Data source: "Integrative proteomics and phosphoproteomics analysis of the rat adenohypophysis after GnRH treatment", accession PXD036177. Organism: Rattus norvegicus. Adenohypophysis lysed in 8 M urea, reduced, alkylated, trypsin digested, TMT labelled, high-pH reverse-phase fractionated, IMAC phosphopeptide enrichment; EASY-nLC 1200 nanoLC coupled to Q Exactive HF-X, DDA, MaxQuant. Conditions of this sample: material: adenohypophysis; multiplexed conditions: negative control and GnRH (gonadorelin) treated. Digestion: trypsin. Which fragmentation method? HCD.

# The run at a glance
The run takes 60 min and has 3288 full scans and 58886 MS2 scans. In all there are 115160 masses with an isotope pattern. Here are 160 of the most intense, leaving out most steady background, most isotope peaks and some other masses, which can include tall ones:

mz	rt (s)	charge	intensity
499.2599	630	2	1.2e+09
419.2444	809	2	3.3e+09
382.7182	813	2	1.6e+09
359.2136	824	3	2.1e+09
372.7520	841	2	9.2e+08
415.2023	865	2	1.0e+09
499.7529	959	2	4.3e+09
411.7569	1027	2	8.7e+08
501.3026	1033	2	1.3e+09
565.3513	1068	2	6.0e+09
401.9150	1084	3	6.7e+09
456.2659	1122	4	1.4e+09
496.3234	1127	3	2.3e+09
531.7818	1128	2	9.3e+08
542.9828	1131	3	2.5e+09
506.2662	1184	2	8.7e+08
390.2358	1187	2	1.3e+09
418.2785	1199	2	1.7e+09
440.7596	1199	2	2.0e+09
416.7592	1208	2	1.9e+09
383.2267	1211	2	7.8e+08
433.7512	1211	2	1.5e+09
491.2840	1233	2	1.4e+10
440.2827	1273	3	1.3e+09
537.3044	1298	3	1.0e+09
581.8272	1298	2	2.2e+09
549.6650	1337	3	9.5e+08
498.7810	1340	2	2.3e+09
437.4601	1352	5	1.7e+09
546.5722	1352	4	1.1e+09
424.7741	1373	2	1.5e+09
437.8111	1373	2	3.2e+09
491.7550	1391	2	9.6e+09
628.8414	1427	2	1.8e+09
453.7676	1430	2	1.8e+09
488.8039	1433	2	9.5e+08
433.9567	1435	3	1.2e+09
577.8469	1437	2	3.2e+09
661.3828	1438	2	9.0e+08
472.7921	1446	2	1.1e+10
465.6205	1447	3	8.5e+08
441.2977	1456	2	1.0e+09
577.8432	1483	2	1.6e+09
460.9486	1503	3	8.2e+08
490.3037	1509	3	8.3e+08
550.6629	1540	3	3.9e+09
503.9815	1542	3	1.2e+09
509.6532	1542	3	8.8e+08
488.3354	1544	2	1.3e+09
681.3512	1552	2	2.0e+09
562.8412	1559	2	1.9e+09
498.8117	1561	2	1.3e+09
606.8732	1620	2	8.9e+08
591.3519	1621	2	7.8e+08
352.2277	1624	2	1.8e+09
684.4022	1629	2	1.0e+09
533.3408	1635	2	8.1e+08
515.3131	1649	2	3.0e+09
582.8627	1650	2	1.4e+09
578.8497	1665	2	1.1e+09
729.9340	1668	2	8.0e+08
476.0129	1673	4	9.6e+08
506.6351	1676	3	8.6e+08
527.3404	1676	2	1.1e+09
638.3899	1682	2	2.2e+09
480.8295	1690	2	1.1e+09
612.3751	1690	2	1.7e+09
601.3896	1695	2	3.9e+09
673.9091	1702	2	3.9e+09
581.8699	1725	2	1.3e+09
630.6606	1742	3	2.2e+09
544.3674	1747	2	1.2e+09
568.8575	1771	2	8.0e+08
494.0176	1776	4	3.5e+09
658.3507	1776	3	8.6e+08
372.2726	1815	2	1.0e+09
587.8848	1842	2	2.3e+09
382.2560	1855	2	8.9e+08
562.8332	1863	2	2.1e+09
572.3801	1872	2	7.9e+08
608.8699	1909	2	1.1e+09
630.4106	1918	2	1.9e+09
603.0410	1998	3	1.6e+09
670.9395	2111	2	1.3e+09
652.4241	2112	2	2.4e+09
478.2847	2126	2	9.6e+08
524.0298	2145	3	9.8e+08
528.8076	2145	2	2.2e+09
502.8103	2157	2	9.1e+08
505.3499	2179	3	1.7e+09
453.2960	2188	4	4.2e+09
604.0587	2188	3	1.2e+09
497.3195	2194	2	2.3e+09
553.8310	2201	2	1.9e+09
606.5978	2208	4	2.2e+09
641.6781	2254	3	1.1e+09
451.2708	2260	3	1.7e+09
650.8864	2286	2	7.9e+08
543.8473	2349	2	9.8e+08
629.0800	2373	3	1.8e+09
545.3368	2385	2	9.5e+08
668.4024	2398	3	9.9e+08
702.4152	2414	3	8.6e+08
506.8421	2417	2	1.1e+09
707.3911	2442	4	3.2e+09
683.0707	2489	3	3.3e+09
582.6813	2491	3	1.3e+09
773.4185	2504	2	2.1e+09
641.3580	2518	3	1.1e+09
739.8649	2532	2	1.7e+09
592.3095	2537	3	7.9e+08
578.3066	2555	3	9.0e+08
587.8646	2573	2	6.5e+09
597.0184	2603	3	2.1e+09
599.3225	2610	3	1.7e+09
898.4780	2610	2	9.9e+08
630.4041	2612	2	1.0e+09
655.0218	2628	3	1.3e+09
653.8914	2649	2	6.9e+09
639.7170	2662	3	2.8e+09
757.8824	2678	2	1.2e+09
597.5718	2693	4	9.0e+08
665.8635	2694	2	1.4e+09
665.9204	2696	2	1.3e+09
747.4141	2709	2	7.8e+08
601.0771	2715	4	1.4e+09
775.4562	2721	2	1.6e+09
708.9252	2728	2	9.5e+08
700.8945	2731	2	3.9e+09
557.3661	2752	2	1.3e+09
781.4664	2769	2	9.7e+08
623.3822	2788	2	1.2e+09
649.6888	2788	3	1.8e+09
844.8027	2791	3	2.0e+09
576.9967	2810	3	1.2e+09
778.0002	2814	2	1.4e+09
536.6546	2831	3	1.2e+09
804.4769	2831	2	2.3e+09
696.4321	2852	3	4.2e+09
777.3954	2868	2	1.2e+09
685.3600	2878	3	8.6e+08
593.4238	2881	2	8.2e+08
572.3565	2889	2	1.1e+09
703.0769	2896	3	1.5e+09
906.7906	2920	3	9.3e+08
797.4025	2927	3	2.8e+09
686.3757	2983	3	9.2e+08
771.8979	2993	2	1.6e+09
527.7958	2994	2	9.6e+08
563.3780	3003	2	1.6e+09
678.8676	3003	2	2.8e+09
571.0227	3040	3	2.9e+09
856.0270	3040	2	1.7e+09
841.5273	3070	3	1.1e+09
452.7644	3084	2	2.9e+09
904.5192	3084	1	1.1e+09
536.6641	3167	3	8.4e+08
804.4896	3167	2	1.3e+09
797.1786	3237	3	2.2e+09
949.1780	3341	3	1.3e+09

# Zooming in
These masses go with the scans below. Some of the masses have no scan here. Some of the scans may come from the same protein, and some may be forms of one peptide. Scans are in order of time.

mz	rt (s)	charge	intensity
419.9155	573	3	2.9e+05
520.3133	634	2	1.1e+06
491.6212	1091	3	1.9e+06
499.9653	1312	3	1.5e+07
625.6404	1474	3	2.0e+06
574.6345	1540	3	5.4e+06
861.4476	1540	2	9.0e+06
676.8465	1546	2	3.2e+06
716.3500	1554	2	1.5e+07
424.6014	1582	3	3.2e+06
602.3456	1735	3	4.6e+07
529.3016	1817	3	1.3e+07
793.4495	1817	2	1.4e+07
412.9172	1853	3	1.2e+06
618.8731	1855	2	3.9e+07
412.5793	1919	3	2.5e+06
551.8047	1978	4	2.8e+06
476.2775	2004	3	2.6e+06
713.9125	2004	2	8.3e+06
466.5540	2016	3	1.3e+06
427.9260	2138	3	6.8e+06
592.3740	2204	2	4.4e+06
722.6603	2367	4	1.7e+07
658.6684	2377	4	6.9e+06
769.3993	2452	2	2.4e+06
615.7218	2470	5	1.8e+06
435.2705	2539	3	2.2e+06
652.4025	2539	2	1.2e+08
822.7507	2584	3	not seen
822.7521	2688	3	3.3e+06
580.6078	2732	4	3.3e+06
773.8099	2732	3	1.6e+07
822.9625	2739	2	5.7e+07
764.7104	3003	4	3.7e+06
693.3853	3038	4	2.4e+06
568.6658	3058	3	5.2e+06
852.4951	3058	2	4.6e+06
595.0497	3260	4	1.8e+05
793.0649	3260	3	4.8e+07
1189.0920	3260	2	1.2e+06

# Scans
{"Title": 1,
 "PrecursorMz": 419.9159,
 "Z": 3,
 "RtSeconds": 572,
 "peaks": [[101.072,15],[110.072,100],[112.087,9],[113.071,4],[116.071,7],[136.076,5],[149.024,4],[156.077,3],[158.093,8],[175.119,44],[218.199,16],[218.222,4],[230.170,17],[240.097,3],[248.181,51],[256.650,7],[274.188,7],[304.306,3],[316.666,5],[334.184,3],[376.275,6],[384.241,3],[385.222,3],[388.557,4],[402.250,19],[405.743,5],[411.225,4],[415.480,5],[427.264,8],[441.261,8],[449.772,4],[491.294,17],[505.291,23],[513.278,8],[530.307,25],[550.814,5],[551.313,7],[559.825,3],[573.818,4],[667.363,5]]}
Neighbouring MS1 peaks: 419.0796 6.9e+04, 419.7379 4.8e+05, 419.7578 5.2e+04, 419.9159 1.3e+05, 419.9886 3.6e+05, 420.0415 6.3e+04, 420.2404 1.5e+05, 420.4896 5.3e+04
Shortlist: no reliable match

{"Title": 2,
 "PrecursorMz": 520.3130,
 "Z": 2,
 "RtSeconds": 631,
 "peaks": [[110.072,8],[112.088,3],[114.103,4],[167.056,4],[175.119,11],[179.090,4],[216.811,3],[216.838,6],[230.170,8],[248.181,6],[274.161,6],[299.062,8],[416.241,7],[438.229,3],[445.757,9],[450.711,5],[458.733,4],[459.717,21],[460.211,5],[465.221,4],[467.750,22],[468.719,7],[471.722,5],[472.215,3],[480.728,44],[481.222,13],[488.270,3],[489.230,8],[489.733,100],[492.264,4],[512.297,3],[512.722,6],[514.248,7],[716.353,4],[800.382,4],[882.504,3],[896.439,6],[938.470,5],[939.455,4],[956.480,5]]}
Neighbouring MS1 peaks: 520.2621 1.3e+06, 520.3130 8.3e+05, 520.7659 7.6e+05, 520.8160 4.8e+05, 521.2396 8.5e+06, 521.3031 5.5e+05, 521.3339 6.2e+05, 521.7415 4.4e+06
Shortlist:
  (+229.16)-NVVHSVR (prob. 0.60)
Fragment ions: 175.119 -> y1 | 110.072 -> immonium H | 112.088 -> immonium R-NH3 | 230.170 -> cleaved tag

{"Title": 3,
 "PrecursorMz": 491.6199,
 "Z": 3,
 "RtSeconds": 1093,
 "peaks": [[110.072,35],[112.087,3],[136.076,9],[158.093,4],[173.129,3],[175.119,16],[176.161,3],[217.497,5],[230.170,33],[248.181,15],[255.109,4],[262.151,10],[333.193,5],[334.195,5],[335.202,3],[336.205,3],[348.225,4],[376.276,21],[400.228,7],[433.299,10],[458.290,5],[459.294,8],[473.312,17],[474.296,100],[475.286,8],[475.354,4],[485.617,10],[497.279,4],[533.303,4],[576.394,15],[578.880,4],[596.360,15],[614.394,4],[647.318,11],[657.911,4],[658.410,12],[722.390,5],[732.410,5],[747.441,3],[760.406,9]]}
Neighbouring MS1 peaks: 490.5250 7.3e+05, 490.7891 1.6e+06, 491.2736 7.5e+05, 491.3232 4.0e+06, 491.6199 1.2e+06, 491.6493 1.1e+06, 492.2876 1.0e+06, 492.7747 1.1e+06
Shortlist:
  (+229.16)-DTSNLHTVK(+229.16) (prob. 0.98)
Fragment ions: 376.276 -> y1 | 576.394 -> y3 | 647.318 -> b4 | 760.406 -> b5 | 348.225 -> y4-H2O++ | 732.410 -> a5 | 485.617 -> parent-H2O+++ | 110.072 -> immonium H | 230.170 -> cleaved tag

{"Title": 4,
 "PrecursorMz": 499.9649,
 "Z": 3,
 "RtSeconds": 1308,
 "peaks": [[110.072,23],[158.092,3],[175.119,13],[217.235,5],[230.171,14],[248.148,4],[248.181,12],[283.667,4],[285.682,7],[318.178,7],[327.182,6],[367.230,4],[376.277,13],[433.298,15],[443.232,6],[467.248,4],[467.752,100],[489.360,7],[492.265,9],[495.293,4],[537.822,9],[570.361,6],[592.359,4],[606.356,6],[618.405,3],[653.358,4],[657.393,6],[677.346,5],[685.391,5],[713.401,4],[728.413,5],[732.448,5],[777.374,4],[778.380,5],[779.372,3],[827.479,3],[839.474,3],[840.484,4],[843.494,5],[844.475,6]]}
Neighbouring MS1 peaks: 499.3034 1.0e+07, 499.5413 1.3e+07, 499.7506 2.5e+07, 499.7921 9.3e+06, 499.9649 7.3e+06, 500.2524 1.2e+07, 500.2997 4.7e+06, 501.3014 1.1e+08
Shortlist:
  (+229.16)-HQASINELK(+229.16) (prob. 0.99)
Fragment ions: 376.277 -> y1 | 489.360 -> y2 | 618.405 -> y3 | 732.448 -> y4 | 367.230 -> b1 | 495.293 -> b2 | 248.148 -> b2++ | 283.667 -> b3++ | 653.358 -> b4 | 327.182 -> b4++ | 318.178 -> b4-H2O++ | 110.072 -> immonium H | 230.171 -> cleaved tag

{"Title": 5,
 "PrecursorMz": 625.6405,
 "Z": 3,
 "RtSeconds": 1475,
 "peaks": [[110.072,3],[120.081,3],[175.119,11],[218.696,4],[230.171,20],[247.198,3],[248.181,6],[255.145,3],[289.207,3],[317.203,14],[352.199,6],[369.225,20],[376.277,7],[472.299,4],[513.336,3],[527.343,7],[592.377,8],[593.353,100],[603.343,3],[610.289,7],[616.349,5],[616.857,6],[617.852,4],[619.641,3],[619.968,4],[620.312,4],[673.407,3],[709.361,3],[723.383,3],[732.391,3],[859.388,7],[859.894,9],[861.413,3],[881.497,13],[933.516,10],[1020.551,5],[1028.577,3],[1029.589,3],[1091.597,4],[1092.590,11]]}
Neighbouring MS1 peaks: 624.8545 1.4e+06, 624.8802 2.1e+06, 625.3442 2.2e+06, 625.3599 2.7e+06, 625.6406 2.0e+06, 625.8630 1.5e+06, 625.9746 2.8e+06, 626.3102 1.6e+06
Shortlist:
  (+229.16)-SFREEQC(+57.02)VSFNSR (prob. 0.90)
Fragment ions: 175.119 -> y1 | 610.289 -> y5 | 709.361 -> y6 | 317.203 -> b1 | 603.343 -> b3-NH3 | 732.391 -> b4-NH3 | 289.207 -> a1 | 592.377 -> a3 | 619.641 -> parent-H2O+++ | 619.968 -> parent-NH3+++ | 120.081 -> immonium F | 230.171 -> cleaved tag

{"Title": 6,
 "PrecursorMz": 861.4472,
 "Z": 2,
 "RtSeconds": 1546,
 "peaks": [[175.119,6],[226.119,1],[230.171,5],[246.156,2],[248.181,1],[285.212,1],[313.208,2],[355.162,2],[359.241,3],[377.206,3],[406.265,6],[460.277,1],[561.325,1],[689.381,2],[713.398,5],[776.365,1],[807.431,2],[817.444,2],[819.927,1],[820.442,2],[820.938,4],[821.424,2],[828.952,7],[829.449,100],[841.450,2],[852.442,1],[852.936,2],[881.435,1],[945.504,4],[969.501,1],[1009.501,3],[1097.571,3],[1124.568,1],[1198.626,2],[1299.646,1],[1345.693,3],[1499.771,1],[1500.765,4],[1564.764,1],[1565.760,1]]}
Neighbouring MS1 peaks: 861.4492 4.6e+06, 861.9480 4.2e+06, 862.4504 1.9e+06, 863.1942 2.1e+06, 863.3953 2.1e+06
Shortlist:
  (+229.16)-M(+15.99)FTQQQPQELAR (prob. 0.99)
Fragment ions: 175.119 -> y1 | 246.156 -> y2 | 359.241 -> y3 | 713.398 -> y6 | 841.450 -> y7 | 969.501 -> y8 | 1097.571 -> y9 | 1198.626 -> y10 | 1345.693 -> y11 | 377.206 -> b1 | 881.435 -> b5 | 1009.501 -> b6 | 460.277 -> b2-CH4SO | 561.325 -> b3-CH4SO | 689.381 -> b4-CH4SO | 817.444 -> b5-CH4SO | 945.504 -> b6-CH4SO | 829.449 -> parent-CH4SO++ | 852.442 -> parent-H2O++ | 852.936 -> parent-NH3++ | 230.171 -> cleaved tag

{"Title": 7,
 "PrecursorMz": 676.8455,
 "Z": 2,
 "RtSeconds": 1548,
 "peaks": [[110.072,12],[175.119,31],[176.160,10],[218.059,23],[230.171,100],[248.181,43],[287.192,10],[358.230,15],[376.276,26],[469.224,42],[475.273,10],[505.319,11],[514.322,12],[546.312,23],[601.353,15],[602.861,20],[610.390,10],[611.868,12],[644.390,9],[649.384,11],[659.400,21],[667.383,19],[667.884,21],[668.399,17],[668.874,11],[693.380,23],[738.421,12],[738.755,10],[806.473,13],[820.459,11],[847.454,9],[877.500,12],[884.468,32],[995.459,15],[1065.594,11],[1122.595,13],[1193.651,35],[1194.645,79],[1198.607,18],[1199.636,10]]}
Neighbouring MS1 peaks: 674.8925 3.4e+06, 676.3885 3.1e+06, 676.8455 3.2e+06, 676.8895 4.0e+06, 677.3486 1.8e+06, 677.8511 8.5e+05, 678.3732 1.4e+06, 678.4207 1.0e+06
Shortlist:
  (+229.16)-QGVSPADMYR (prob. 0.99)
Fragment ions: 175.119 -> y1 | 469.224 -> y3 | 995.459 -> y9 | 358.230 -> b1 | 514.322 -> b3 | 601.353 -> b4 | 884.468 -> b7 | 230.171 -> cleaved tag

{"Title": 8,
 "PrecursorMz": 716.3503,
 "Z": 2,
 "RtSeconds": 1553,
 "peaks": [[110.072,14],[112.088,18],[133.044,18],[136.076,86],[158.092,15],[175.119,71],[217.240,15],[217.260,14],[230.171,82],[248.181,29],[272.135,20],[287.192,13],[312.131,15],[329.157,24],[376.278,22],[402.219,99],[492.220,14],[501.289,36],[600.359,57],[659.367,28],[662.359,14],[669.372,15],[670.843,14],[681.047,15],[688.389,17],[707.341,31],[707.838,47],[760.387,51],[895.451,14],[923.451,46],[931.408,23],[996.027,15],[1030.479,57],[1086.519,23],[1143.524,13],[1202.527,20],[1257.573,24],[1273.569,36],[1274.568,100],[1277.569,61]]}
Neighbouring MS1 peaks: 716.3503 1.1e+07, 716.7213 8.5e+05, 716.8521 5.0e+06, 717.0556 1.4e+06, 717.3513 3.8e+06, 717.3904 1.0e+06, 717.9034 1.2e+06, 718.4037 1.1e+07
Shortlist:
  (+229.16)-GDVVC(+57.02)YYGNR (prob. 0.99)
Fragment ions: 175.119 -> y1 | 931.408 -> y7 | 1030.479 -> y8 | 287.192 -> b1 | 402.219 -> b2 | 501.289 -> b3 | 600.359 -> b4 | 760.387 -> b5 | 923.451 -> b6 | 1086.519 -> b7 | 1143.524 -> b8 | 1257.573 -> b9 | 158.092 -> y1-NH3 | 272.135 -> y2-NH3 | 329.157 -> y3-NH3 | 492.220 -> y4-NH3 | 895.451 -> a6 | 707.341 -> parent-H2O++ | 707.838 -> parent-NH3++ | 112.088 -> immonium R-NH3 | 133.044 -> immonium C(cam) | 136.076 -> immonium Y | 230.171 -> cleaved tag

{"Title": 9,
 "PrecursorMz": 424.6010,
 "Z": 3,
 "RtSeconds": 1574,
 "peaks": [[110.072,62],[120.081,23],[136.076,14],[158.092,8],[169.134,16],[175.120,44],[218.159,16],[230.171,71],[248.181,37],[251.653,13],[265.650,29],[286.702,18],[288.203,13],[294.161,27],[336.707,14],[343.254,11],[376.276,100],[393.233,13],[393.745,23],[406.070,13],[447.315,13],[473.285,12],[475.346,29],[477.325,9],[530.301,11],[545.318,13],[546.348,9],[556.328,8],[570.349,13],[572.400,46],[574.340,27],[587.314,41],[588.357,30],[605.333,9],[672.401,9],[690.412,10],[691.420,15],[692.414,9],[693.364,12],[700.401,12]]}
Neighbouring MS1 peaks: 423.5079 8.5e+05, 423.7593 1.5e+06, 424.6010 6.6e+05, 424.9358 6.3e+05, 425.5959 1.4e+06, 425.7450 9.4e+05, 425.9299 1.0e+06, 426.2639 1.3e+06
Shortlist:
  (+229.16)-YHGLPVK(+229.16) (prob. 0.99)
Fragment ions: 376.276 -> y1 | 475.346 -> y2 | 572.400 -> y3 | 286.702 -> y3++ | 393.233 -> b1 | 530.301 -> b2 | 265.650 -> b2++ | 587.314 -> b3 | 294.161 -> b3++ | 700.401 -> b4 | 672.401 -> a4 | 110.072 -> immonium H | 136.076 -> immonium Y | 230.171 -> cleaved tag

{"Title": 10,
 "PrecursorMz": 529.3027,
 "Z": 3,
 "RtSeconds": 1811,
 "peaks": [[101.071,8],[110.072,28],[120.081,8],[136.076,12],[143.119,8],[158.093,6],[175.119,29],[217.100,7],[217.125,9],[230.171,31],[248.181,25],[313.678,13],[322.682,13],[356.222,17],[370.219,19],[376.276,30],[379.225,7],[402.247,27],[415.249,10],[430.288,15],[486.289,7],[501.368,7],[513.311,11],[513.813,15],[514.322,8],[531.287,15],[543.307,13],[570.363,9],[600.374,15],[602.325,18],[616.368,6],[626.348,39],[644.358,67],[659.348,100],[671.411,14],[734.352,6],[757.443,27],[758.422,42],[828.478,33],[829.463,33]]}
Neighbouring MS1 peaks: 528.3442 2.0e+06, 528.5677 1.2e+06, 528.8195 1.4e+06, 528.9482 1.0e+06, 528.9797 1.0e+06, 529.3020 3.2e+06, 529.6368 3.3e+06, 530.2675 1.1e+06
Shortlist:
  (+229.16)-GQAGTLAVGAEGGLR (prob. 0.99)
Fragment ions: 175.119 -> y1 | 402.247 -> y4 | 531.287 -> y5 | 602.325 -> y6 | 659.348 -> y7 | 758.422 -> y8 | 415.249 -> b2 | 486.289 -> b3 | 543.307 -> b4 | 644.358 -> b5 | 757.443 -> b6 | 828.478 -> b7 | 158.093 -> y1-NH3 | 626.348 -> b5-H2O | 101.071 -> immonium Q | 230.171 -> cleaved tag

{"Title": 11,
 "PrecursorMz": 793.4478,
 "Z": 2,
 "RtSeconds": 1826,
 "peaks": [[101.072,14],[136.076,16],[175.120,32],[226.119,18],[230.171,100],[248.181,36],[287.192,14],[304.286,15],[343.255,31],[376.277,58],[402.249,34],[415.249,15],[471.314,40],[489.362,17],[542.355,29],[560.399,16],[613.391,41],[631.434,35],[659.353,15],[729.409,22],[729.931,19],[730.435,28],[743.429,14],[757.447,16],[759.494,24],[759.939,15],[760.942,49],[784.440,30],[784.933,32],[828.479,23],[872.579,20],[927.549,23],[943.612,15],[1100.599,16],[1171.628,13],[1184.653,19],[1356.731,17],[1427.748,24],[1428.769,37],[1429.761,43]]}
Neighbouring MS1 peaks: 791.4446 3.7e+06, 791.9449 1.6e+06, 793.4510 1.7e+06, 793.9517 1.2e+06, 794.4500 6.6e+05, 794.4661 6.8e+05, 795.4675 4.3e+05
The same neutral mass as scan 10, at another charge and at about the same time. The peaks in common include scan 10's b2, b6, b7, y1, y4 and y7.
Shortlist:
  (+229.16)-GQAGTLAVGAEGGLR (prob. 0.99)
Fragment ions: 175.120 -> y1 | 402.249 -> y4 | 659.353 -> y7 | 1100.599 -> y12 | 1171.628 -> y13 | 287.192 -> b1 | 415.249 -> b2 | 757.447 -> b6 | 828.479 -> b7 | 927.549 -> b8 | 1184.653 -> b11 | 784.440 -> parent-H2O++ | 784.933 -> parent-NH3++ | 101.072 -> immonium Q | 230.171 -> cleaved tag

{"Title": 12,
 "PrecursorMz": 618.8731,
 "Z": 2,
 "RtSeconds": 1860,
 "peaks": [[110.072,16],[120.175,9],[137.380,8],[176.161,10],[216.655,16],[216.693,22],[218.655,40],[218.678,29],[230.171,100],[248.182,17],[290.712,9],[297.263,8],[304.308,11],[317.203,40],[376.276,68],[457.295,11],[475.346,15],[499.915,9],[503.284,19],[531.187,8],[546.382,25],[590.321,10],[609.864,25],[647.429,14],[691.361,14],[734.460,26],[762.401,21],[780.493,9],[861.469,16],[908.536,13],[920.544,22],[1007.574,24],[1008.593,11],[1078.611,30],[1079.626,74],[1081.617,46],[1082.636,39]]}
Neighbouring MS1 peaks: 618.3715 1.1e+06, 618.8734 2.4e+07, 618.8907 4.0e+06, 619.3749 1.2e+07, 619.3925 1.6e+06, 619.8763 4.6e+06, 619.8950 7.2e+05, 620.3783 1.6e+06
Shortlist:
  (+229.16)-SWSTAVK(+229.16) (prob. 0.99)
Fragment ions: 376.276 -> y1 | 475.346 -> y2 | 546.382 -> y3 | 647.429 -> y4 | 734.460 -> y5 | 920.544 -> y6 | 317.203 -> b1 | 503.284 -> b2 | 590.321 -> b3 | 691.361 -> b4 | 762.401 -> b5 | 861.469 -> b6 | 609.864 -> parent-H2O++ | 230.171 -> cleaved tag

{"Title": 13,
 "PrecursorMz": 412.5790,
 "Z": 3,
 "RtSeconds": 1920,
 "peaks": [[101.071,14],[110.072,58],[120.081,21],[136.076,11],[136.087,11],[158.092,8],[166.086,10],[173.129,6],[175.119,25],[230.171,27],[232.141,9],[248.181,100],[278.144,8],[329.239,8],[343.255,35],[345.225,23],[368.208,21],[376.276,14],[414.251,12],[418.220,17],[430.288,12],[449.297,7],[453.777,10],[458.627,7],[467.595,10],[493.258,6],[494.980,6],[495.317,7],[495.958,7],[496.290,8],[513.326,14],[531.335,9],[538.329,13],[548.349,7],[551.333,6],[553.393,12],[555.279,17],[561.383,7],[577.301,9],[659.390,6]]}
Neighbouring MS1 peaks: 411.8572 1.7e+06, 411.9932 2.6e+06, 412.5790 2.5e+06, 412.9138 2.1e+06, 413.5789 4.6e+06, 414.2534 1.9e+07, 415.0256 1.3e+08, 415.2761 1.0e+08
Shortlist:
  (+229.16)-LPLQHGWR (prob. 0.99)
Fragment ions: 175.119 -> y1 | 418.220 -> y3 | 555.279 -> y4 | 278.144 -> y4++ | 343.255 -> b1 | 553.393 -> b3 | 158.092 -> y1-NH3 | 101.071 -> immonium Q | 110.072 -> immonium H | 230.171 -> cleaved tag

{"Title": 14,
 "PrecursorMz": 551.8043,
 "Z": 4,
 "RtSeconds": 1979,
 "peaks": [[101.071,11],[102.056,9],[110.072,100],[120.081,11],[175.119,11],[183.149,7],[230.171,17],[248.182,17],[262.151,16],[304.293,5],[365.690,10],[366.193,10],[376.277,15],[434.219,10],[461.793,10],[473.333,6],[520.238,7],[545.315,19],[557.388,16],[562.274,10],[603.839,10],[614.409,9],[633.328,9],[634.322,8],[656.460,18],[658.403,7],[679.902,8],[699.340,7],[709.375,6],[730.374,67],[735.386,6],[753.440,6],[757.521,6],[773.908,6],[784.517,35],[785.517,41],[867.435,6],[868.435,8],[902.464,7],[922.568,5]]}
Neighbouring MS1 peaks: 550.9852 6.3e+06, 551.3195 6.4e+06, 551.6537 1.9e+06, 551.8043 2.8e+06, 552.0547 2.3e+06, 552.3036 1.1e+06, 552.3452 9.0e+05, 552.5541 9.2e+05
Shortlist:
  (+229.16)-SVELEDVK(+229.16)FHQC(+57.02)VR (prob. 0.99)
Fragment ions: 175.119 -> y1 | 434.219 -> y3 | 562.274 -> y4 | 699.340 -> y5 | 709.375 -> y9++ | 773.908 -> y10++ | 545.315 -> b3 | 658.403 -> b4 | 902.464 -> b6 | 679.902 -> b8++ | 753.440 -> b9++ | 101.071 -> immonium Q | 102.056 -> immonium E | 110.072 -> immonium H | 120.081 -> immonium F | 230.171 -> cleaved tag
Likely interfering peptide: (+229.16)-LLTVQHPLEESR (3+, m/z 550.99): 262.151 -> y2 | 520.238 -> y4 | 557.388 -> b3 | 656.460 -> b4 | 730.374 -> y6 | 784.517 -> b5 | 867.435 -> y7

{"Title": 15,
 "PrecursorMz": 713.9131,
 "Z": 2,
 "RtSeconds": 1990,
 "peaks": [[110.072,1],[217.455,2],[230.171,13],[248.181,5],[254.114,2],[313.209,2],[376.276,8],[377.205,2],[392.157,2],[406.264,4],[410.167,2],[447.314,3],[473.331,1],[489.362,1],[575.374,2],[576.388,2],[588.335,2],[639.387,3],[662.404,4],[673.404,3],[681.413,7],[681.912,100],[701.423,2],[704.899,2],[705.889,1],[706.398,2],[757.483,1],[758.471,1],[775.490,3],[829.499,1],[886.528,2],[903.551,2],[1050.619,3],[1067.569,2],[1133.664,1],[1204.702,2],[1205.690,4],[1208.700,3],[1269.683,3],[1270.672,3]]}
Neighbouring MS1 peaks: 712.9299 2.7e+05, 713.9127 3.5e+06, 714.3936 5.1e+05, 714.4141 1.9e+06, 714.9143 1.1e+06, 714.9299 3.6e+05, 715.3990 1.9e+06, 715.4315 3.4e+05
Shortlist:
  (+229.16)-M(+15.99)FQLSQAK(+229.16) (prob. 0.99)
Fragment ions: 376.276 -> y1 | 447.314 -> y2 | 575.374 -> y3 | 662.404 -> y4 | 775.490 -> y5 | 903.551 -> y6 | 1050.619 -> y7 | 377.205 -> b1 | 757.483 -> y5-H2O | 758.471 -> y5-NH3 | 886.528 -> y6-NH3 | 588.335 -> b3-CH4SO | 701.423 -> b4-CH4SO | 681.912 -> parent-CH4SO++ | 230.171 -> cleaved tag

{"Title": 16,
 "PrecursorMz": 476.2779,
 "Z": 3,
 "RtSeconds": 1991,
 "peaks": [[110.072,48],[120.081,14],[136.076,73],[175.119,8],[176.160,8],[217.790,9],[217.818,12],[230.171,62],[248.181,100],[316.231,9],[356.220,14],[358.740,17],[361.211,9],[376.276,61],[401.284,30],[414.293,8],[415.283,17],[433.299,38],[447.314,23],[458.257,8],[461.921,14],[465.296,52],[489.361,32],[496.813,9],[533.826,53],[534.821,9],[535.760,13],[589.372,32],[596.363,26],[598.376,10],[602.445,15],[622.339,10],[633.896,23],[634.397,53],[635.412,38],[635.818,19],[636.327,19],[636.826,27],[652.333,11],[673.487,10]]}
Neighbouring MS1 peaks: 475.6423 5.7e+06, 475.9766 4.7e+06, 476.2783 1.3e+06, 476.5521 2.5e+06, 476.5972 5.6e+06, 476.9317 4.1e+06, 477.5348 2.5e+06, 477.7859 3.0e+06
Shortlist:
  (+229.16)-M(+15.99)FQLSQAK(+229.16) (prob. 0.90)
Fragment ions: 376.276 -> y1 | 447.314 -> y2 | 652.333 -> b3 | 120.081 -> immonium F | 230.171 -> cleaved tag

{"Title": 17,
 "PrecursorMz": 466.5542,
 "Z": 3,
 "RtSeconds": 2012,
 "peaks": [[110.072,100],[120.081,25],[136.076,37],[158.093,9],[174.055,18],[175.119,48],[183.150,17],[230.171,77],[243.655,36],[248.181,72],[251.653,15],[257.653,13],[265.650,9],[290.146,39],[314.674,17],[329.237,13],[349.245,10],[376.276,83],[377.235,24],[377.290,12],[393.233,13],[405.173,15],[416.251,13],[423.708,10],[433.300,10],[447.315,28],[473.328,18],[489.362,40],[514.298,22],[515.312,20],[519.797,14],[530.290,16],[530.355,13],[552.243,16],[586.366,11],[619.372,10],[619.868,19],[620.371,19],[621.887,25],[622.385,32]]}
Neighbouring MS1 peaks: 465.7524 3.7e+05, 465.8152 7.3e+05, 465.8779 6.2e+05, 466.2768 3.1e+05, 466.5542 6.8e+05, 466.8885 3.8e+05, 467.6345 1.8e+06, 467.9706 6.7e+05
Shortlist:
  (+229.16)-FHNW(+31.99)FDDR (prob. 0.90)
Fragment ions: 175.119 -> y1 | 290.146 -> y2 | 405.173 -> y3 | 552.243 -> y4 | 377.235 -> b1 | 514.298 -> b2 | 257.653 -> b2++ | 314.674 -> b3++ | 423.708 -> b4++ | 158.093 -> y1-NH3 | 349.245 -> a1 | 110.072 -> immonium H | 120.081 -> immonium F | 230.171 -> cleaved tag

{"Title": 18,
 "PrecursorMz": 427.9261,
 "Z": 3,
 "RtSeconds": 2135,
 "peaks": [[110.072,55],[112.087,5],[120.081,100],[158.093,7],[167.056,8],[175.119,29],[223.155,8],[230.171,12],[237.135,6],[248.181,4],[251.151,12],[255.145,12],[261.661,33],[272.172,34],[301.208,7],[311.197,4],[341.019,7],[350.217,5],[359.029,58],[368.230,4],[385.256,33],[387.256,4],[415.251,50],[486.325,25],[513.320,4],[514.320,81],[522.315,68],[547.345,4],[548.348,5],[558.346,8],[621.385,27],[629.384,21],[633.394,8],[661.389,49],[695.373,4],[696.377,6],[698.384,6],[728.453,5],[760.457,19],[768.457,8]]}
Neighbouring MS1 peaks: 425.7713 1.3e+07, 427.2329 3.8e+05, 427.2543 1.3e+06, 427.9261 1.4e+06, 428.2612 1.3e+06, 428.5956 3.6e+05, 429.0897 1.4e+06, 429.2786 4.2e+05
Shortlist:
  (+229.16)-ANVFVHLPR (prob. 0.99)
Fragment ions: 175.119 -> y1 | 272.172 -> y2 | 385.256 -> y3 | 522.315 -> y4 | 261.661 -> y4++ | 621.385 -> y5 | 311.197 -> y5++ | 768.457 -> y6 | 301.208 -> b1 | 415.251 -> b2 | 514.320 -> b3 | 661.389 -> b4 | 760.457 -> b5 | 158.093 -> y1-NH3 | 255.145 -> y2-NH3 | 368.230 -> y3-NH3 | 387.256 -> a2 | 486.325 -> a3 | 633.394 -> a4 | 223.155 -> internal-HL-CO | 237.135 -> internal-VH | 251.151 -> internal-HL | 350.217 -> internal-VHL | 110.072 -> immonium H | 112.087 -> immonium R-NH3 | 120.081 -> immonium F | 230.171 -> cleaved tag

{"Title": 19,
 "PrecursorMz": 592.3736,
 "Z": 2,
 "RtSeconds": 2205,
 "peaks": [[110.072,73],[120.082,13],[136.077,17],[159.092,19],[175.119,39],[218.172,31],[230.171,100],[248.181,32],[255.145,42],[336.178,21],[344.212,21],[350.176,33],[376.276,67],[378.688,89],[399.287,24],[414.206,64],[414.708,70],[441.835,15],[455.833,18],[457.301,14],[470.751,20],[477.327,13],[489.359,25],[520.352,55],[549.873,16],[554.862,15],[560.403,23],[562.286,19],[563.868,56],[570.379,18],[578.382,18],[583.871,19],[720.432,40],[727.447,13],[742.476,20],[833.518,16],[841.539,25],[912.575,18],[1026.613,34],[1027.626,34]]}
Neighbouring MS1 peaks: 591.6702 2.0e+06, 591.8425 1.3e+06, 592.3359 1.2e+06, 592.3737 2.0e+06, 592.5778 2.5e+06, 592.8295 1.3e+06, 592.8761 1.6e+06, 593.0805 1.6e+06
Shortlist:
  (+229.16)-NLITAVAPR (prob. 0.99)
Fragment ions: 175.119 -> y1 | 727.447 -> y7 | 344.212 -> b1 | 457.301 -> b2 | 570.379 -> b3 | 742.476 -> b5 | 841.539 -> b6 | 912.575 -> b7 | 255.145 -> y2-NH3 | 230.171 -> cleaved tag

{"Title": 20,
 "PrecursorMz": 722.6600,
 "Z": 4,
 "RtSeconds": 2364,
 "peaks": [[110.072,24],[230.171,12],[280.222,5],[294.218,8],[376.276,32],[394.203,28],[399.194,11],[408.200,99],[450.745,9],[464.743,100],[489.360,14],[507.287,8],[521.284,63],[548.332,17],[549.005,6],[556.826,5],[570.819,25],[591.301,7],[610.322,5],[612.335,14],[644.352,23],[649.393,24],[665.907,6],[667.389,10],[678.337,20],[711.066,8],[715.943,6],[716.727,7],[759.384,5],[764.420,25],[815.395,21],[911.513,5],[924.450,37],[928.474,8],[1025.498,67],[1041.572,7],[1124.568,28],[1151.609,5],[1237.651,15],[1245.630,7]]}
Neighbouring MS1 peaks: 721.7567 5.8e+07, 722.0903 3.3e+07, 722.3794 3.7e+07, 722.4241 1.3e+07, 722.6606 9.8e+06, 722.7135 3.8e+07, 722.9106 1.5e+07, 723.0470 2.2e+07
Shortlist:
  (+229.16)-K(+229.16)PEYPK(+229.16)PDTQQMIPFQPR (prob. 0.65)
Fragment ions: 644.352 -> y5 | 1245.630 -> y10 | 294.218 -> b1++ | 715.943 -> b6++ | 548.332 -> b8+++ | 667.389 -> b11+++ | 711.066 -> b12+++ | 230.171 -> cleaved tag
Likely interfering peptide: (+229.16)-MTESHLLVTC(+57.02)DC(+57.02)LK(+229.16) (3+, m/z 722.38): 376.276 -> y1 | 489.360 -> y2 | 591.301 -> b3 | 649.393 -> y3 | 678.337 -> b4 | 764.420 -> y4 | 815.395 -> b5 | 924.450 -> y5 | 928.474 -> b6 | 1025.498 -> y6 | 1124.568 -> y7 | 1237.651 -> y8

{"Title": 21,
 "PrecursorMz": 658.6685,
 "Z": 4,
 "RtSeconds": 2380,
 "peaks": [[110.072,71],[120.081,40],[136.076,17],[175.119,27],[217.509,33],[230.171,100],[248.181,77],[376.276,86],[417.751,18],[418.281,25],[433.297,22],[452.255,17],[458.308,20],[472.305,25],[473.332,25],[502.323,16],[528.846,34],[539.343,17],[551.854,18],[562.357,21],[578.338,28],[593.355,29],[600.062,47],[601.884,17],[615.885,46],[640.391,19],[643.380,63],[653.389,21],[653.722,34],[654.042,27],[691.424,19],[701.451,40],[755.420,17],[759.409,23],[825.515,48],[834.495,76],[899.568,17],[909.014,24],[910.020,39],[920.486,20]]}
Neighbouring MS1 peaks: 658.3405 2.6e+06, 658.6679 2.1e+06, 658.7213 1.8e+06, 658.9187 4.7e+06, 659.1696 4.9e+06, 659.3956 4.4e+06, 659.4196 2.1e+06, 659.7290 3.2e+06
Shortlist:
  (+229.16)-TFK(+229.16)PAVQPLK(+229.16)PPTYK(+229.16) (prob. 0.99)
Fragment ions: 376.276 -> y1 | 539.343 -> y2 | 640.391 -> y3 | 834.495 -> y5 | 417.751 -> y5++ | 701.451 -> y8++ | 418.281 -> b3++ | 502.323 -> b5++ | 551.854 -> b6++ | 615.885 -> b7++ | 899.568 -> b10++ | 600.062 -> b10+++ | 120.081 -> immonium F | 136.076 -> immonium Y | 230.171 -> cleaved tag

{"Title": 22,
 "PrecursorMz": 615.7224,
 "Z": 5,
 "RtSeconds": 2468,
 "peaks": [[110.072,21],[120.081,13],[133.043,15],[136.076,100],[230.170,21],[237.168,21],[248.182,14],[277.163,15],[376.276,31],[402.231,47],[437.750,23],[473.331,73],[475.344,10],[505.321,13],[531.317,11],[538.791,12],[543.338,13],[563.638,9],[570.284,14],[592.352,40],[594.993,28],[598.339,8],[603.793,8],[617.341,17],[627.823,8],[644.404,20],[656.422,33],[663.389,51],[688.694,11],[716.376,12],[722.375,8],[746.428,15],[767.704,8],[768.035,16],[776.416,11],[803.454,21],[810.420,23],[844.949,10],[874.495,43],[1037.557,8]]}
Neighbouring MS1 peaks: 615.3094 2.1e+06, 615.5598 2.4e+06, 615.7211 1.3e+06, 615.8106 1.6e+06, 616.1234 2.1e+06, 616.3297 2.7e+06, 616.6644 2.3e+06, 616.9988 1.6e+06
Shortlist:
  (+229.16)-VFTFTHNPHQLHVFETC(+57.02)YNPK(+229.16) (prob. 0.90)
Fragment ions: 376.276 -> y1 | 473.331 -> y2 | 237.168 -> y2++ | 538.791 -> b7++ | 776.416 -> b11++ | 844.949 -> b12++ | 563.638 -> b12+++ | 688.694 -> b15+++ | 722.375 -> b16+++ | 810.420 -> y11-NH3++ | 110.072 -> immonium H | 120.081 -> immonium F | 133.043 -> immonium C(cam) | 136.076 -> immonium Y | 230.170 -> cleaved tag

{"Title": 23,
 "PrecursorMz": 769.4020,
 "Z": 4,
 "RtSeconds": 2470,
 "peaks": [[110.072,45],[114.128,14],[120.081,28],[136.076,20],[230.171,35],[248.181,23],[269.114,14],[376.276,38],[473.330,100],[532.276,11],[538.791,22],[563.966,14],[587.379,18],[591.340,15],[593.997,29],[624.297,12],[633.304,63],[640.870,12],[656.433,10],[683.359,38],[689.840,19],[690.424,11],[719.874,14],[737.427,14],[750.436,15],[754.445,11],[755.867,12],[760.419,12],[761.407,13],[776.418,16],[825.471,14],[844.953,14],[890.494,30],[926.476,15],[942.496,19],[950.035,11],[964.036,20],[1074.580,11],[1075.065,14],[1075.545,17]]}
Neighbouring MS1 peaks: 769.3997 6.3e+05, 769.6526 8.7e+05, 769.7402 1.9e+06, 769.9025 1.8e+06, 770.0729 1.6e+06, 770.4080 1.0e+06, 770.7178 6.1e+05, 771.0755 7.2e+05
Same neutral mass as scan 22, at another charge and at about the same time. Recurring here: scan 22's b7++, b11++, b12++, y1 and y2.
Shortlist:
  (+229.16)-VFTFTHNPHQLHVFETC(+57.02)YNPK(+229.16) (prob. 0.90)
Fragment ions: 376.276 -> y1 | 473.330 -> y2 | 587.379 -> y3 | 750.436 -> y4 | 825.471 -> b5 | 538.791 -> b7++ | 719.874 -> b10++ | 776.418 -> b11++ | 844.953 -> b12++ | 110.072 -> immonium H | 120.081 -> immonium F | 136.076 -> immonium Y | 230.171 -> cleaved tag

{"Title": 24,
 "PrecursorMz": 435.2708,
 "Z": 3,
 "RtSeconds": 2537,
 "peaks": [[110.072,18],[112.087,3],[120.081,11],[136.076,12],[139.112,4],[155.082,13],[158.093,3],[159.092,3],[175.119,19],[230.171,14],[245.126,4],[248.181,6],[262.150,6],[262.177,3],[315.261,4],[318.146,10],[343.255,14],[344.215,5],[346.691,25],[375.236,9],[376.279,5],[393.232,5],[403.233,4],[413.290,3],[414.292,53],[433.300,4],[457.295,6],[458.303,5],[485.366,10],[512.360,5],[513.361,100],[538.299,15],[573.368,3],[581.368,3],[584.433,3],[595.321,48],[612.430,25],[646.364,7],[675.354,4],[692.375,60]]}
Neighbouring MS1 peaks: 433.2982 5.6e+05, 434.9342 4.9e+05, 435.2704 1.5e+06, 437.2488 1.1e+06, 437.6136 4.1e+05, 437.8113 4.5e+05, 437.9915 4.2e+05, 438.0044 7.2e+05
Shortlist:
  (+229.16)-IAVVPGYISR (prob. 0.99)
Fragment ions: 175.119 -> y1 | 262.150 -> y2 | 375.236 -> y3 | 538.299 -> y4 | 595.321 -> y5 | 692.375 -> y6 | 346.691 -> y6++ | 343.255 -> b1 | 414.292 -> b2 | 513.361 -> b3 | 612.430 -> b4 | 158.093 -> y1-NH3 | 245.126 -> y2-NH3 | 675.354 -> y6-NH3 | 315.261 -> a1 | 485.366 -> a3 | 584.433 -> a4 | 155.082 -> internal-PG | 318.146 -> internal-PGY | 112.087 -> immonium R-NH3 | 136.076 -> immonium Y | 230.171 -> cleaved tag

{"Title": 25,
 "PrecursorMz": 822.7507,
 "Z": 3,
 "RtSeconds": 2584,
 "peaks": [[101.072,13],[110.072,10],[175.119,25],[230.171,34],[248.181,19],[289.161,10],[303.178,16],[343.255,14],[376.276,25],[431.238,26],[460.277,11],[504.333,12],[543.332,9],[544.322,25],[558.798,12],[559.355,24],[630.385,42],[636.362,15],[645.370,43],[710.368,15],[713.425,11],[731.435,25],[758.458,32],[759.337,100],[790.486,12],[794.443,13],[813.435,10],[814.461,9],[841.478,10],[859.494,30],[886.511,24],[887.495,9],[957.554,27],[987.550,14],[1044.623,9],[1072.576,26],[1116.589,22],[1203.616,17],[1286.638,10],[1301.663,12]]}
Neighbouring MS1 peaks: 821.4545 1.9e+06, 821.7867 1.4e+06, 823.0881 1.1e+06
Shortlist:
  (+229.16)-VMVATQQEM(+15.99)MDAQLTLQQR (prob. 0.90)
  (+229.16)-VMVATQQEMM(+15.99)DAQLTLQQR (prob. 0.05)
These differ only in where the modification sits.
Fragment ions, taking the likeliest candidate: 175.119 -> y1 | 303.178 -> y2 | 431.238 -> y3 | 544.322 -> y4 | 645.370 -> y5 | 758.458 -> y6 | 886.511 -> y7 | 957.554 -> y8 | 1072.576 -> y9 | 1203.616 -> y10 | 460.277 -> b2 | 559.355 -> b3 | 630.385 -> b4 | 731.435 -> b5 | 859.494 -> b6 | 987.550 -> b7 | 1116.589 -> b8 | 713.425 -> b5-H2O | 841.478 -> b6-H2O | 101.072 -> immonium Q | 230.171 -> cleaved tag

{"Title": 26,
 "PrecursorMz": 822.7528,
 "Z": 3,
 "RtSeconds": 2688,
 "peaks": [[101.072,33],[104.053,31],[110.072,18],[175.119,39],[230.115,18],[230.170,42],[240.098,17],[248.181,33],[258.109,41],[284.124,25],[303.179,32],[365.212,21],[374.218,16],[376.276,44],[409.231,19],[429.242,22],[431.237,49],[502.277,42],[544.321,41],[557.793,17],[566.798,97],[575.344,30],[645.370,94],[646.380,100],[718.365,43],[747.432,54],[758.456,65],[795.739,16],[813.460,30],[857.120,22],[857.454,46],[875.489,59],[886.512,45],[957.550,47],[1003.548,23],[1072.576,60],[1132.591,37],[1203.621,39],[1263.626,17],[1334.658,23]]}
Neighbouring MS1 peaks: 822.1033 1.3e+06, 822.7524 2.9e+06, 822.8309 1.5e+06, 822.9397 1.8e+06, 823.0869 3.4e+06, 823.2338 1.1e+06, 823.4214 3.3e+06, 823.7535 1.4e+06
The same precursor as scan 25, but 2 min later. A modification may sit on another residue here, which would move the fragments between the two sites. Shared peaks include scan 25's y3, y4, y5, y6, y7, y8, y9 and y10.
Shortlist:
  (+229.16)-VM(+15.99)VATQQEMMDAQLTLQQR (prob. 0.99)
Fragment ions: 175.119 -> y1 | 303.179 -> y2 | 431.237 -> y3 | 544.321 -> y4 | 645.370 -> y5 | 758.456 -> y6 | 886.512 -> y7 | 957.550 -> y8 | 1072.576 -> y9 | 1203.621 -> y10 | 1334.658 -> y11 | 575.344 -> b3 | 646.380 -> b4 | 747.432 -> b5 | 875.489 -> b6 | 1003.548 -> b7 | 1132.591 -> b8 | 1263.626 -> b9 | 230.115 -> internal-TQ | 240.098 -> internal-QE-H2O | 258.109 -> internal-QE | 101.072 -> immonium Q | 104.053 -> immonium M | 230.170 -> cleaved tag

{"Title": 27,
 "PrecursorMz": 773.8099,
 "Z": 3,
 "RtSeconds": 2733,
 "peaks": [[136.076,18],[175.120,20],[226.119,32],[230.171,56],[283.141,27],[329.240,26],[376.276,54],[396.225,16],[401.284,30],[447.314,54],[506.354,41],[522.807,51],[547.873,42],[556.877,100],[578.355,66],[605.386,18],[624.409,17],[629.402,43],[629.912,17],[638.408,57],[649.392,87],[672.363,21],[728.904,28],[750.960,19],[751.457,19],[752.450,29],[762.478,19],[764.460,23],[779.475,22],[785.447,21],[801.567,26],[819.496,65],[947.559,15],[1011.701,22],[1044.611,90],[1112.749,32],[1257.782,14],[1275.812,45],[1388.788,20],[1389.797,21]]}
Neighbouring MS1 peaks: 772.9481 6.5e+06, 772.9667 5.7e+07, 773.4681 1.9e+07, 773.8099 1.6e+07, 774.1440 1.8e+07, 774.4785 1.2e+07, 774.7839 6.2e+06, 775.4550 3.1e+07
Shortlist:
  (+229.16)-K(+229.16)LTPITYPQGLAMAK(+229.16) (prob. 0.99)
Fragment ions: 376.276 -> y1 | 447.314 -> y2 | 578.355 -> y3 | 649.392 -> y4 | 762.478 -> y5 | 819.496 -> y6 | 947.559 -> y7 | 1044.611 -> y8 | 522.807 -> y8++ | 801.567 -> b3 | 401.284 -> b3++ | 1011.701 -> b5 | 506.354 -> b5++ | 1112.749 -> b6 | 556.877 -> b6++ | 1275.812 -> b7 | 638.408 -> b7++ | 750.960 -> b9++ | 779.475 -> b10++ | 547.873 -> b6-H2O++ | 629.402 -> b7-H2O++ | 226.119 -> internal-PQ | 283.141 -> internal-PQG | 396.225 -> internal-PQGL | 136.076 -> immonium Y | 230.171 -> cleaved tag | 751.457 -> b9++ iso1

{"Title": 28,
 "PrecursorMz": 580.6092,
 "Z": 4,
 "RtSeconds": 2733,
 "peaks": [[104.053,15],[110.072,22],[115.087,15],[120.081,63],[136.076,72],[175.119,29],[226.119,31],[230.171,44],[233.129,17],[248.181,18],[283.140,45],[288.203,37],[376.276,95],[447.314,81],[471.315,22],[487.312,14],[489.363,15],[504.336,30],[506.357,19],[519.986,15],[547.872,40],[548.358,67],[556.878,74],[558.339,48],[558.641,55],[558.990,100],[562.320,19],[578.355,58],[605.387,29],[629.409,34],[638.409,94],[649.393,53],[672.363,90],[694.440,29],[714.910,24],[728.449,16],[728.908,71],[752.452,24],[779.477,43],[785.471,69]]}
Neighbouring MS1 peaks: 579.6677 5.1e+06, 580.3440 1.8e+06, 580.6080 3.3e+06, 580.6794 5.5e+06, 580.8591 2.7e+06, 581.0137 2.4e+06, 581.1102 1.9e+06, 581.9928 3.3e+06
Same neutral mass as scan 27, in a different charge state and at about the same time. Shared peaks include scan 27's b5++, b6++, b7++, b10++, y1, y2, y3 and y4.
Shortlist:
  (+229.16)-K(+229.16)LTPITYPQGLAMAK(+229.16) (prob. 0.99)
Fragment ions: 376.276 -> y1 | 447.314 -> y2 | 578.355 -> y3 | 649.393 -> y4 | 506.357 -> b5++ | 556.878 -> b6++ | 638.409 -> b7++ | 779.477 -> b10++ | 547.872 -> b6-H2O++ | 629.409 -> b7-H2O++ | 226.119 -> internal-PQ | 283.140 -> internal-PQG | 104.053 -> immonium M | 136.076 -> immonium Y | 230.171 -> cleaved tag

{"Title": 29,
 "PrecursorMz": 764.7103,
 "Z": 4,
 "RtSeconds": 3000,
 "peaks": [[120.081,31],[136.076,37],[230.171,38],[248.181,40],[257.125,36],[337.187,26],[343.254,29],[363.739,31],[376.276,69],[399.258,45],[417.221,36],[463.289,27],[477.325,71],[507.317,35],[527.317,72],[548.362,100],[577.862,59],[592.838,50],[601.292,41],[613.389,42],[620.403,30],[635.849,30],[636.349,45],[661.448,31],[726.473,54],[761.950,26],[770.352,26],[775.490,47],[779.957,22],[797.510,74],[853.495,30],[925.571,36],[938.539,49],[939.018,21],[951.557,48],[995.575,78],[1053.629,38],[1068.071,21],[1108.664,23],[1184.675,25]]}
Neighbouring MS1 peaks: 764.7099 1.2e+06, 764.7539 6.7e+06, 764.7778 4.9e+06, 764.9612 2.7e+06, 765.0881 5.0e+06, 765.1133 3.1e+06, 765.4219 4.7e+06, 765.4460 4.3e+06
Shortlist:
  (+229.16)-HLAPPGLHPVPGGVFPVPPAAVVLMK(+229.16) (prob. 0.60)
Fragment ions: 376.276 -> y1 | 507.317 -> y2 | 620.403 -> y3 | 577.862 -> y9++ | 779.957 -> b14++ | 853.495 -> b15++ | 951.557 -> b17++ | 120.081 -> immonium F | 230.171 -> cleaved tag
Likely interfering peptide: (+229.16)-VVGQLAQQMIGYNLATK(+229.16) (3+, m/z 764.78): 477.325 -> y2 | 548.362 -> y3 | 613.389 -> b4 | 661.448 -> y4 | 726.473 -> b5 | 775.490 -> y5 | 797.510 -> b6 | 925.571 -> b7 | 995.575 -> y7 | 1053.629 -> b8 | 1108.664 -> y8 | 1184.675 -> b9

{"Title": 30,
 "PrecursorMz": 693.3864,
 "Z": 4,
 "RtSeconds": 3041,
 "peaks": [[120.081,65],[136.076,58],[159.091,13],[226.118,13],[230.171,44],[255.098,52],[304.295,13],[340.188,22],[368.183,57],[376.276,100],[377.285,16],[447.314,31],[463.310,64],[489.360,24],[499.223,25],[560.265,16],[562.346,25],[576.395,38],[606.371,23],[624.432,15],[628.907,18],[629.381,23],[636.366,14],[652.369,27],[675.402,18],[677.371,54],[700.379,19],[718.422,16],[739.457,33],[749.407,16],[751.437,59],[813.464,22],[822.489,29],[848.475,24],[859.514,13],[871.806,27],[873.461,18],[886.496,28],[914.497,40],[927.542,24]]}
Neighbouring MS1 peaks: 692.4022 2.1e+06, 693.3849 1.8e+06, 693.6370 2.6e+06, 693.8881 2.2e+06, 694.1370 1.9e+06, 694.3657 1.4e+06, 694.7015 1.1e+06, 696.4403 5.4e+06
Shortlist:
  (+229.16)-VC(+57.02)TFK(+229.16)ELVYETIRLPGC(+57.02)AR (prob. 0.60)
Fragment ions: 560.265 -> y5 | 718.422 -> b8++ | 120.081 -> immonium F | 136.076 -> immonium Y | 230.171 -> cleaved tag
Likely interfering peptide: (+229.16)-GFAFVYFENVDDAK(+229.16) (3+, m/z 694.03): 376.276 -> y1 | 447.314 -> y2 | 652.369 -> b4 | 677.371 -> y4 | 751.437 -> b5 | 914.497 -> b6

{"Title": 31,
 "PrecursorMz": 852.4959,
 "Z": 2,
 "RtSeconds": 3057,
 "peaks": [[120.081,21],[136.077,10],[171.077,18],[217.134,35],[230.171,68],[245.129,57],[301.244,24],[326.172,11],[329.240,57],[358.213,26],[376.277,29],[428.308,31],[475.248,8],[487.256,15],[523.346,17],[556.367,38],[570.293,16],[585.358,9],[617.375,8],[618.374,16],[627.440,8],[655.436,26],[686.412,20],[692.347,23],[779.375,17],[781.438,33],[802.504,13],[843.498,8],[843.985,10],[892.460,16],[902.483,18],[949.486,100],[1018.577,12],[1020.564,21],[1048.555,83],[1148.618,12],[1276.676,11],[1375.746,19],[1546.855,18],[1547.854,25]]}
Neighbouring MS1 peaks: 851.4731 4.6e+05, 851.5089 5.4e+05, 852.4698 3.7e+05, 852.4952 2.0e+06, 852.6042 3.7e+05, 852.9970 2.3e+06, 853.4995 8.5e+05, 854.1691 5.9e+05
Shortlist:
  (+229.16)-VVQVFSEYFK(+229.16) (prob. 0.99)
Fragment ions: 376.277 -> y1 | 523.346 -> y2 | 686.412 -> y3 | 902.483 -> y5 | 1148.618 -> y7 | 1276.676 -> y8 | 1375.746 -> y9 | 329.240 -> b1 | 428.308 -> b2 | 556.367 -> b3 | 655.436 -> b4 | 802.504 -> b5 | 1018.577 -> b7 | 301.244 -> a1 | 627.440 -> a4 | 843.985 -> parent-NH3++ | 120.081 -> immonium F | 136.077 -> immonium Y | 230.171 -> cleaved tag

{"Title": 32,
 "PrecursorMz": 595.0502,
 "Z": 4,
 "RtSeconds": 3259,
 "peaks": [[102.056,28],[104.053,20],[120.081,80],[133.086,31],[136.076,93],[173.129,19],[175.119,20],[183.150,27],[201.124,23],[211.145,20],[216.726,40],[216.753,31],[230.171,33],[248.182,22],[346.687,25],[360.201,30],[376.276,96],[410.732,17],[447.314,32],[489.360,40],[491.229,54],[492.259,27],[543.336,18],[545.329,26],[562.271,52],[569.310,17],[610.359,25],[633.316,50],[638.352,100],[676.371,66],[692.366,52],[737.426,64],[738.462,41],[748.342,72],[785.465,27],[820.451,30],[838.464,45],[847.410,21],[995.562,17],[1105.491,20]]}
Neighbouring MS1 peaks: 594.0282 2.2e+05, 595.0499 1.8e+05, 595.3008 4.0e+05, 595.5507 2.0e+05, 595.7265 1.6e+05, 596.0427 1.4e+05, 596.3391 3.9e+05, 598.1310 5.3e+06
Shortlist:
  (+229.16)-GFGFVTYATVEEVDAAMNAR (prob. 0.99)
Fragment ions: 175.119 -> y1 | 360.201 -> y3 | 633.316 -> y6 | 748.342 -> y7 | 847.410 -> y8 | 1105.491 -> y10 | 638.352 -> b4 | 737.426 -> b5 | 838.464 -> b6 | 820.451 -> b6-H2O | 610.359 -> a4 | 173.129 -> internal-VT-CO | 201.124 -> internal-VT | 102.056 -> immonium E | 104.053 -> immonium M | 120.081 -> immonium F | 136.076 -> immonium Y | 230.171 -> cleaved tag

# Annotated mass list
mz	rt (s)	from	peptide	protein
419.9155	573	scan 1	unknown	-
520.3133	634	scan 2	(+229.16)-NVVHSVR (uncertain)	Baz2a, if the peptide is right
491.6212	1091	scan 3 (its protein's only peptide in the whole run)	(+229.16)-DTSNLHTVK(+229.16)	Nrxn1 (rests on one peptide)
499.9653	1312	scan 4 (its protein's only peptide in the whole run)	(+229.16)-HQASINELK(+229.16)	Epb41l1 (rests on one peptide)
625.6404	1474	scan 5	(+229.16)-SFREEQC(+57.02)VSFNSR	Adamtsl2
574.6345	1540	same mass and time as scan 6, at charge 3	(+229.16)-M(+15.99)FTQQQPQELAR	Kctd12
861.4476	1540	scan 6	(+229.16)-M(+15.99)FTQQQPQELAR	Kctd12
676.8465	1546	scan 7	(+229.16)-QGVSPADMYR	Adamtsl2
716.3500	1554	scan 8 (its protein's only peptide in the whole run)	(+229.16)-GDVVC(+57.02)YYGNR	Tango2 (rests on one peptide)
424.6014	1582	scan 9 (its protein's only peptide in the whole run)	(+229.16)-YHGLPVK(+229.16)	Tlr3 (rests on one peptide)
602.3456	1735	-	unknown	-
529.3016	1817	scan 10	(+229.16)-GQAGTLAVGAEGGLR	Man2c1
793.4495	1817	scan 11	(+229.16)-GQAGTLAVGAEGGLR	Man2c1
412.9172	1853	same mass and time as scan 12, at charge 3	(+229.16)-SWSTAVK(+229.16)	Man2c1
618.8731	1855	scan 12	(+229.16)-SWSTAVK(+229.16)	Man2c1
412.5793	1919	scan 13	(+229.16)-LPLQHGWR	Baz2a
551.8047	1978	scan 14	(+229.16)-SVELEDVK(+229.16)FHQC(+57.02)VR	Ap1m1 (or a close relative)
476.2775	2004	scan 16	(+229.16)-M(+15.99)FQLSQAK(+229.16)	Man2c1
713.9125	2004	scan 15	(+229.16)-M(+15.99)FQLSQAK(+229.16)	Man2c1
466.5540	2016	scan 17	(+229.16)-FHNW(+31.99)FDDR	Stt3a
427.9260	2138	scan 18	(+229.16)-ANVFVHLPR	Igfals
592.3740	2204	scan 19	(+229.16)-NLITAVAPR	Igfals
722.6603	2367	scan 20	(+229.16)-K(+229.16)PEYPK(+229.16)PDTQQMIPFQPR (uncertain)	Cstf3, if the peptide is right
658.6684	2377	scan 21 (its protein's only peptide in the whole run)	(+229.16)-TFK(+229.16)PAVQPLK(+229.16)PPTYK(+229.16)	Mrps22 (rests on one peptide)
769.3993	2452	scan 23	(+229.16)-VFTFTHNPHQLHVFETC(+57.02)YNPK(+229.16)	Wdr45b
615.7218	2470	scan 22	(+229.16)-VFTFTHNPHQLHVFETC(+57.02)YNPK(+229.16)	Wdr45b
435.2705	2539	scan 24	(+229.16)-IAVVPGYISR	Stt3a
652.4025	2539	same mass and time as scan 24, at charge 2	(+229.16)-IAVVPGYISR	Stt3a
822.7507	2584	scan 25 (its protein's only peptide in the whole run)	(+229.16)-VMVATQQEM(+15.99)MDAQLTLQQR (site uncertain)	Ndufb7 (rests on one peptide)
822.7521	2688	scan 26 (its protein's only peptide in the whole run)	(+229.16)-VM(+15.99)VATQQEMMDAQLTLQQR	Ndufb7 (rests on one peptide)
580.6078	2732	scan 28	(+229.16)-K(+229.16)LTPITYPQGLAMAK(+229.16)	Rac1
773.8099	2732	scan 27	(+229.16)-K(+229.16)LTPITYPQGLAMAK(+229.16)	Rac1
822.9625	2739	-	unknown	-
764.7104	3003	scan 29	(+229.16)-HLAPPGLHPVPGGVFPVPPAAVVLMK(+229.16) (uncertain)	Cstf3, if the peptide is right
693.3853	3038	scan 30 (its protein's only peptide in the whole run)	(+229.16)-VC(+57.02)TFK(+229.16)ELVYETIRLPGC(+57.02)AR (uncertain)	Fshb, if the peptide is right (rests on one peptide)
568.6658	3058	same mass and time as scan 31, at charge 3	(+229.16)-VVQVFSEYFK(+229.16)	Ap1m1
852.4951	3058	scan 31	(+229.16)-VVQVFSEYFK(+229.16)	Ap1m1
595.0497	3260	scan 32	(+229.16)-GFGFVTYATVEEVDAAMNAR	Hnrnpa1
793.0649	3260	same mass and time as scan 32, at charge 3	(+229.16)-GFGFVTYATVEEVDAAMNAR	Hnrnpa1
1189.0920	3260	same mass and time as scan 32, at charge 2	(+229.16)-GFGFVTYATVEEVDAAMNAR	Hnrnpa1

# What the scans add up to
- Scans 5 and 7: 2 peptides of ADAMTS-like protein 2 (Adamtsl2, A6JTK4). These scans cover residues 111-123 and 568-577 of its 961 residues.
- Scans 10, 11, 12, 15 and 16: 3 peptides of Alpha-mannosidase 2C1 (Man2c1, P21139). These scans cover residues 169-176, 278-284 and 754-768 of its 1040 residues.
- Scans 14 and 31: 2 peptides of AP-1 complex subunit mu-1 (Ap1m1, Q32Q06). These scans cover residues 87-96 and 230-243 of its 423 residues. 1 of the peptides could also come from a close relative.
- Scans 17 and 24: 2 peptides of Dolichyl-diphosphooligosaccharide--protein glycosyltransferase subunit STT3A (Stt3a, A0A8I6AND0). These scans cover residues 116-123 and 199-208 of its 753 residues.
- Scans 18 and 19: 2 peptides of Insulin-like growth factor-binding protein complex acid labile subunit (Igfals, F1LRE2). These scans cover residues 235-243 and 252-260 of its 603 residues.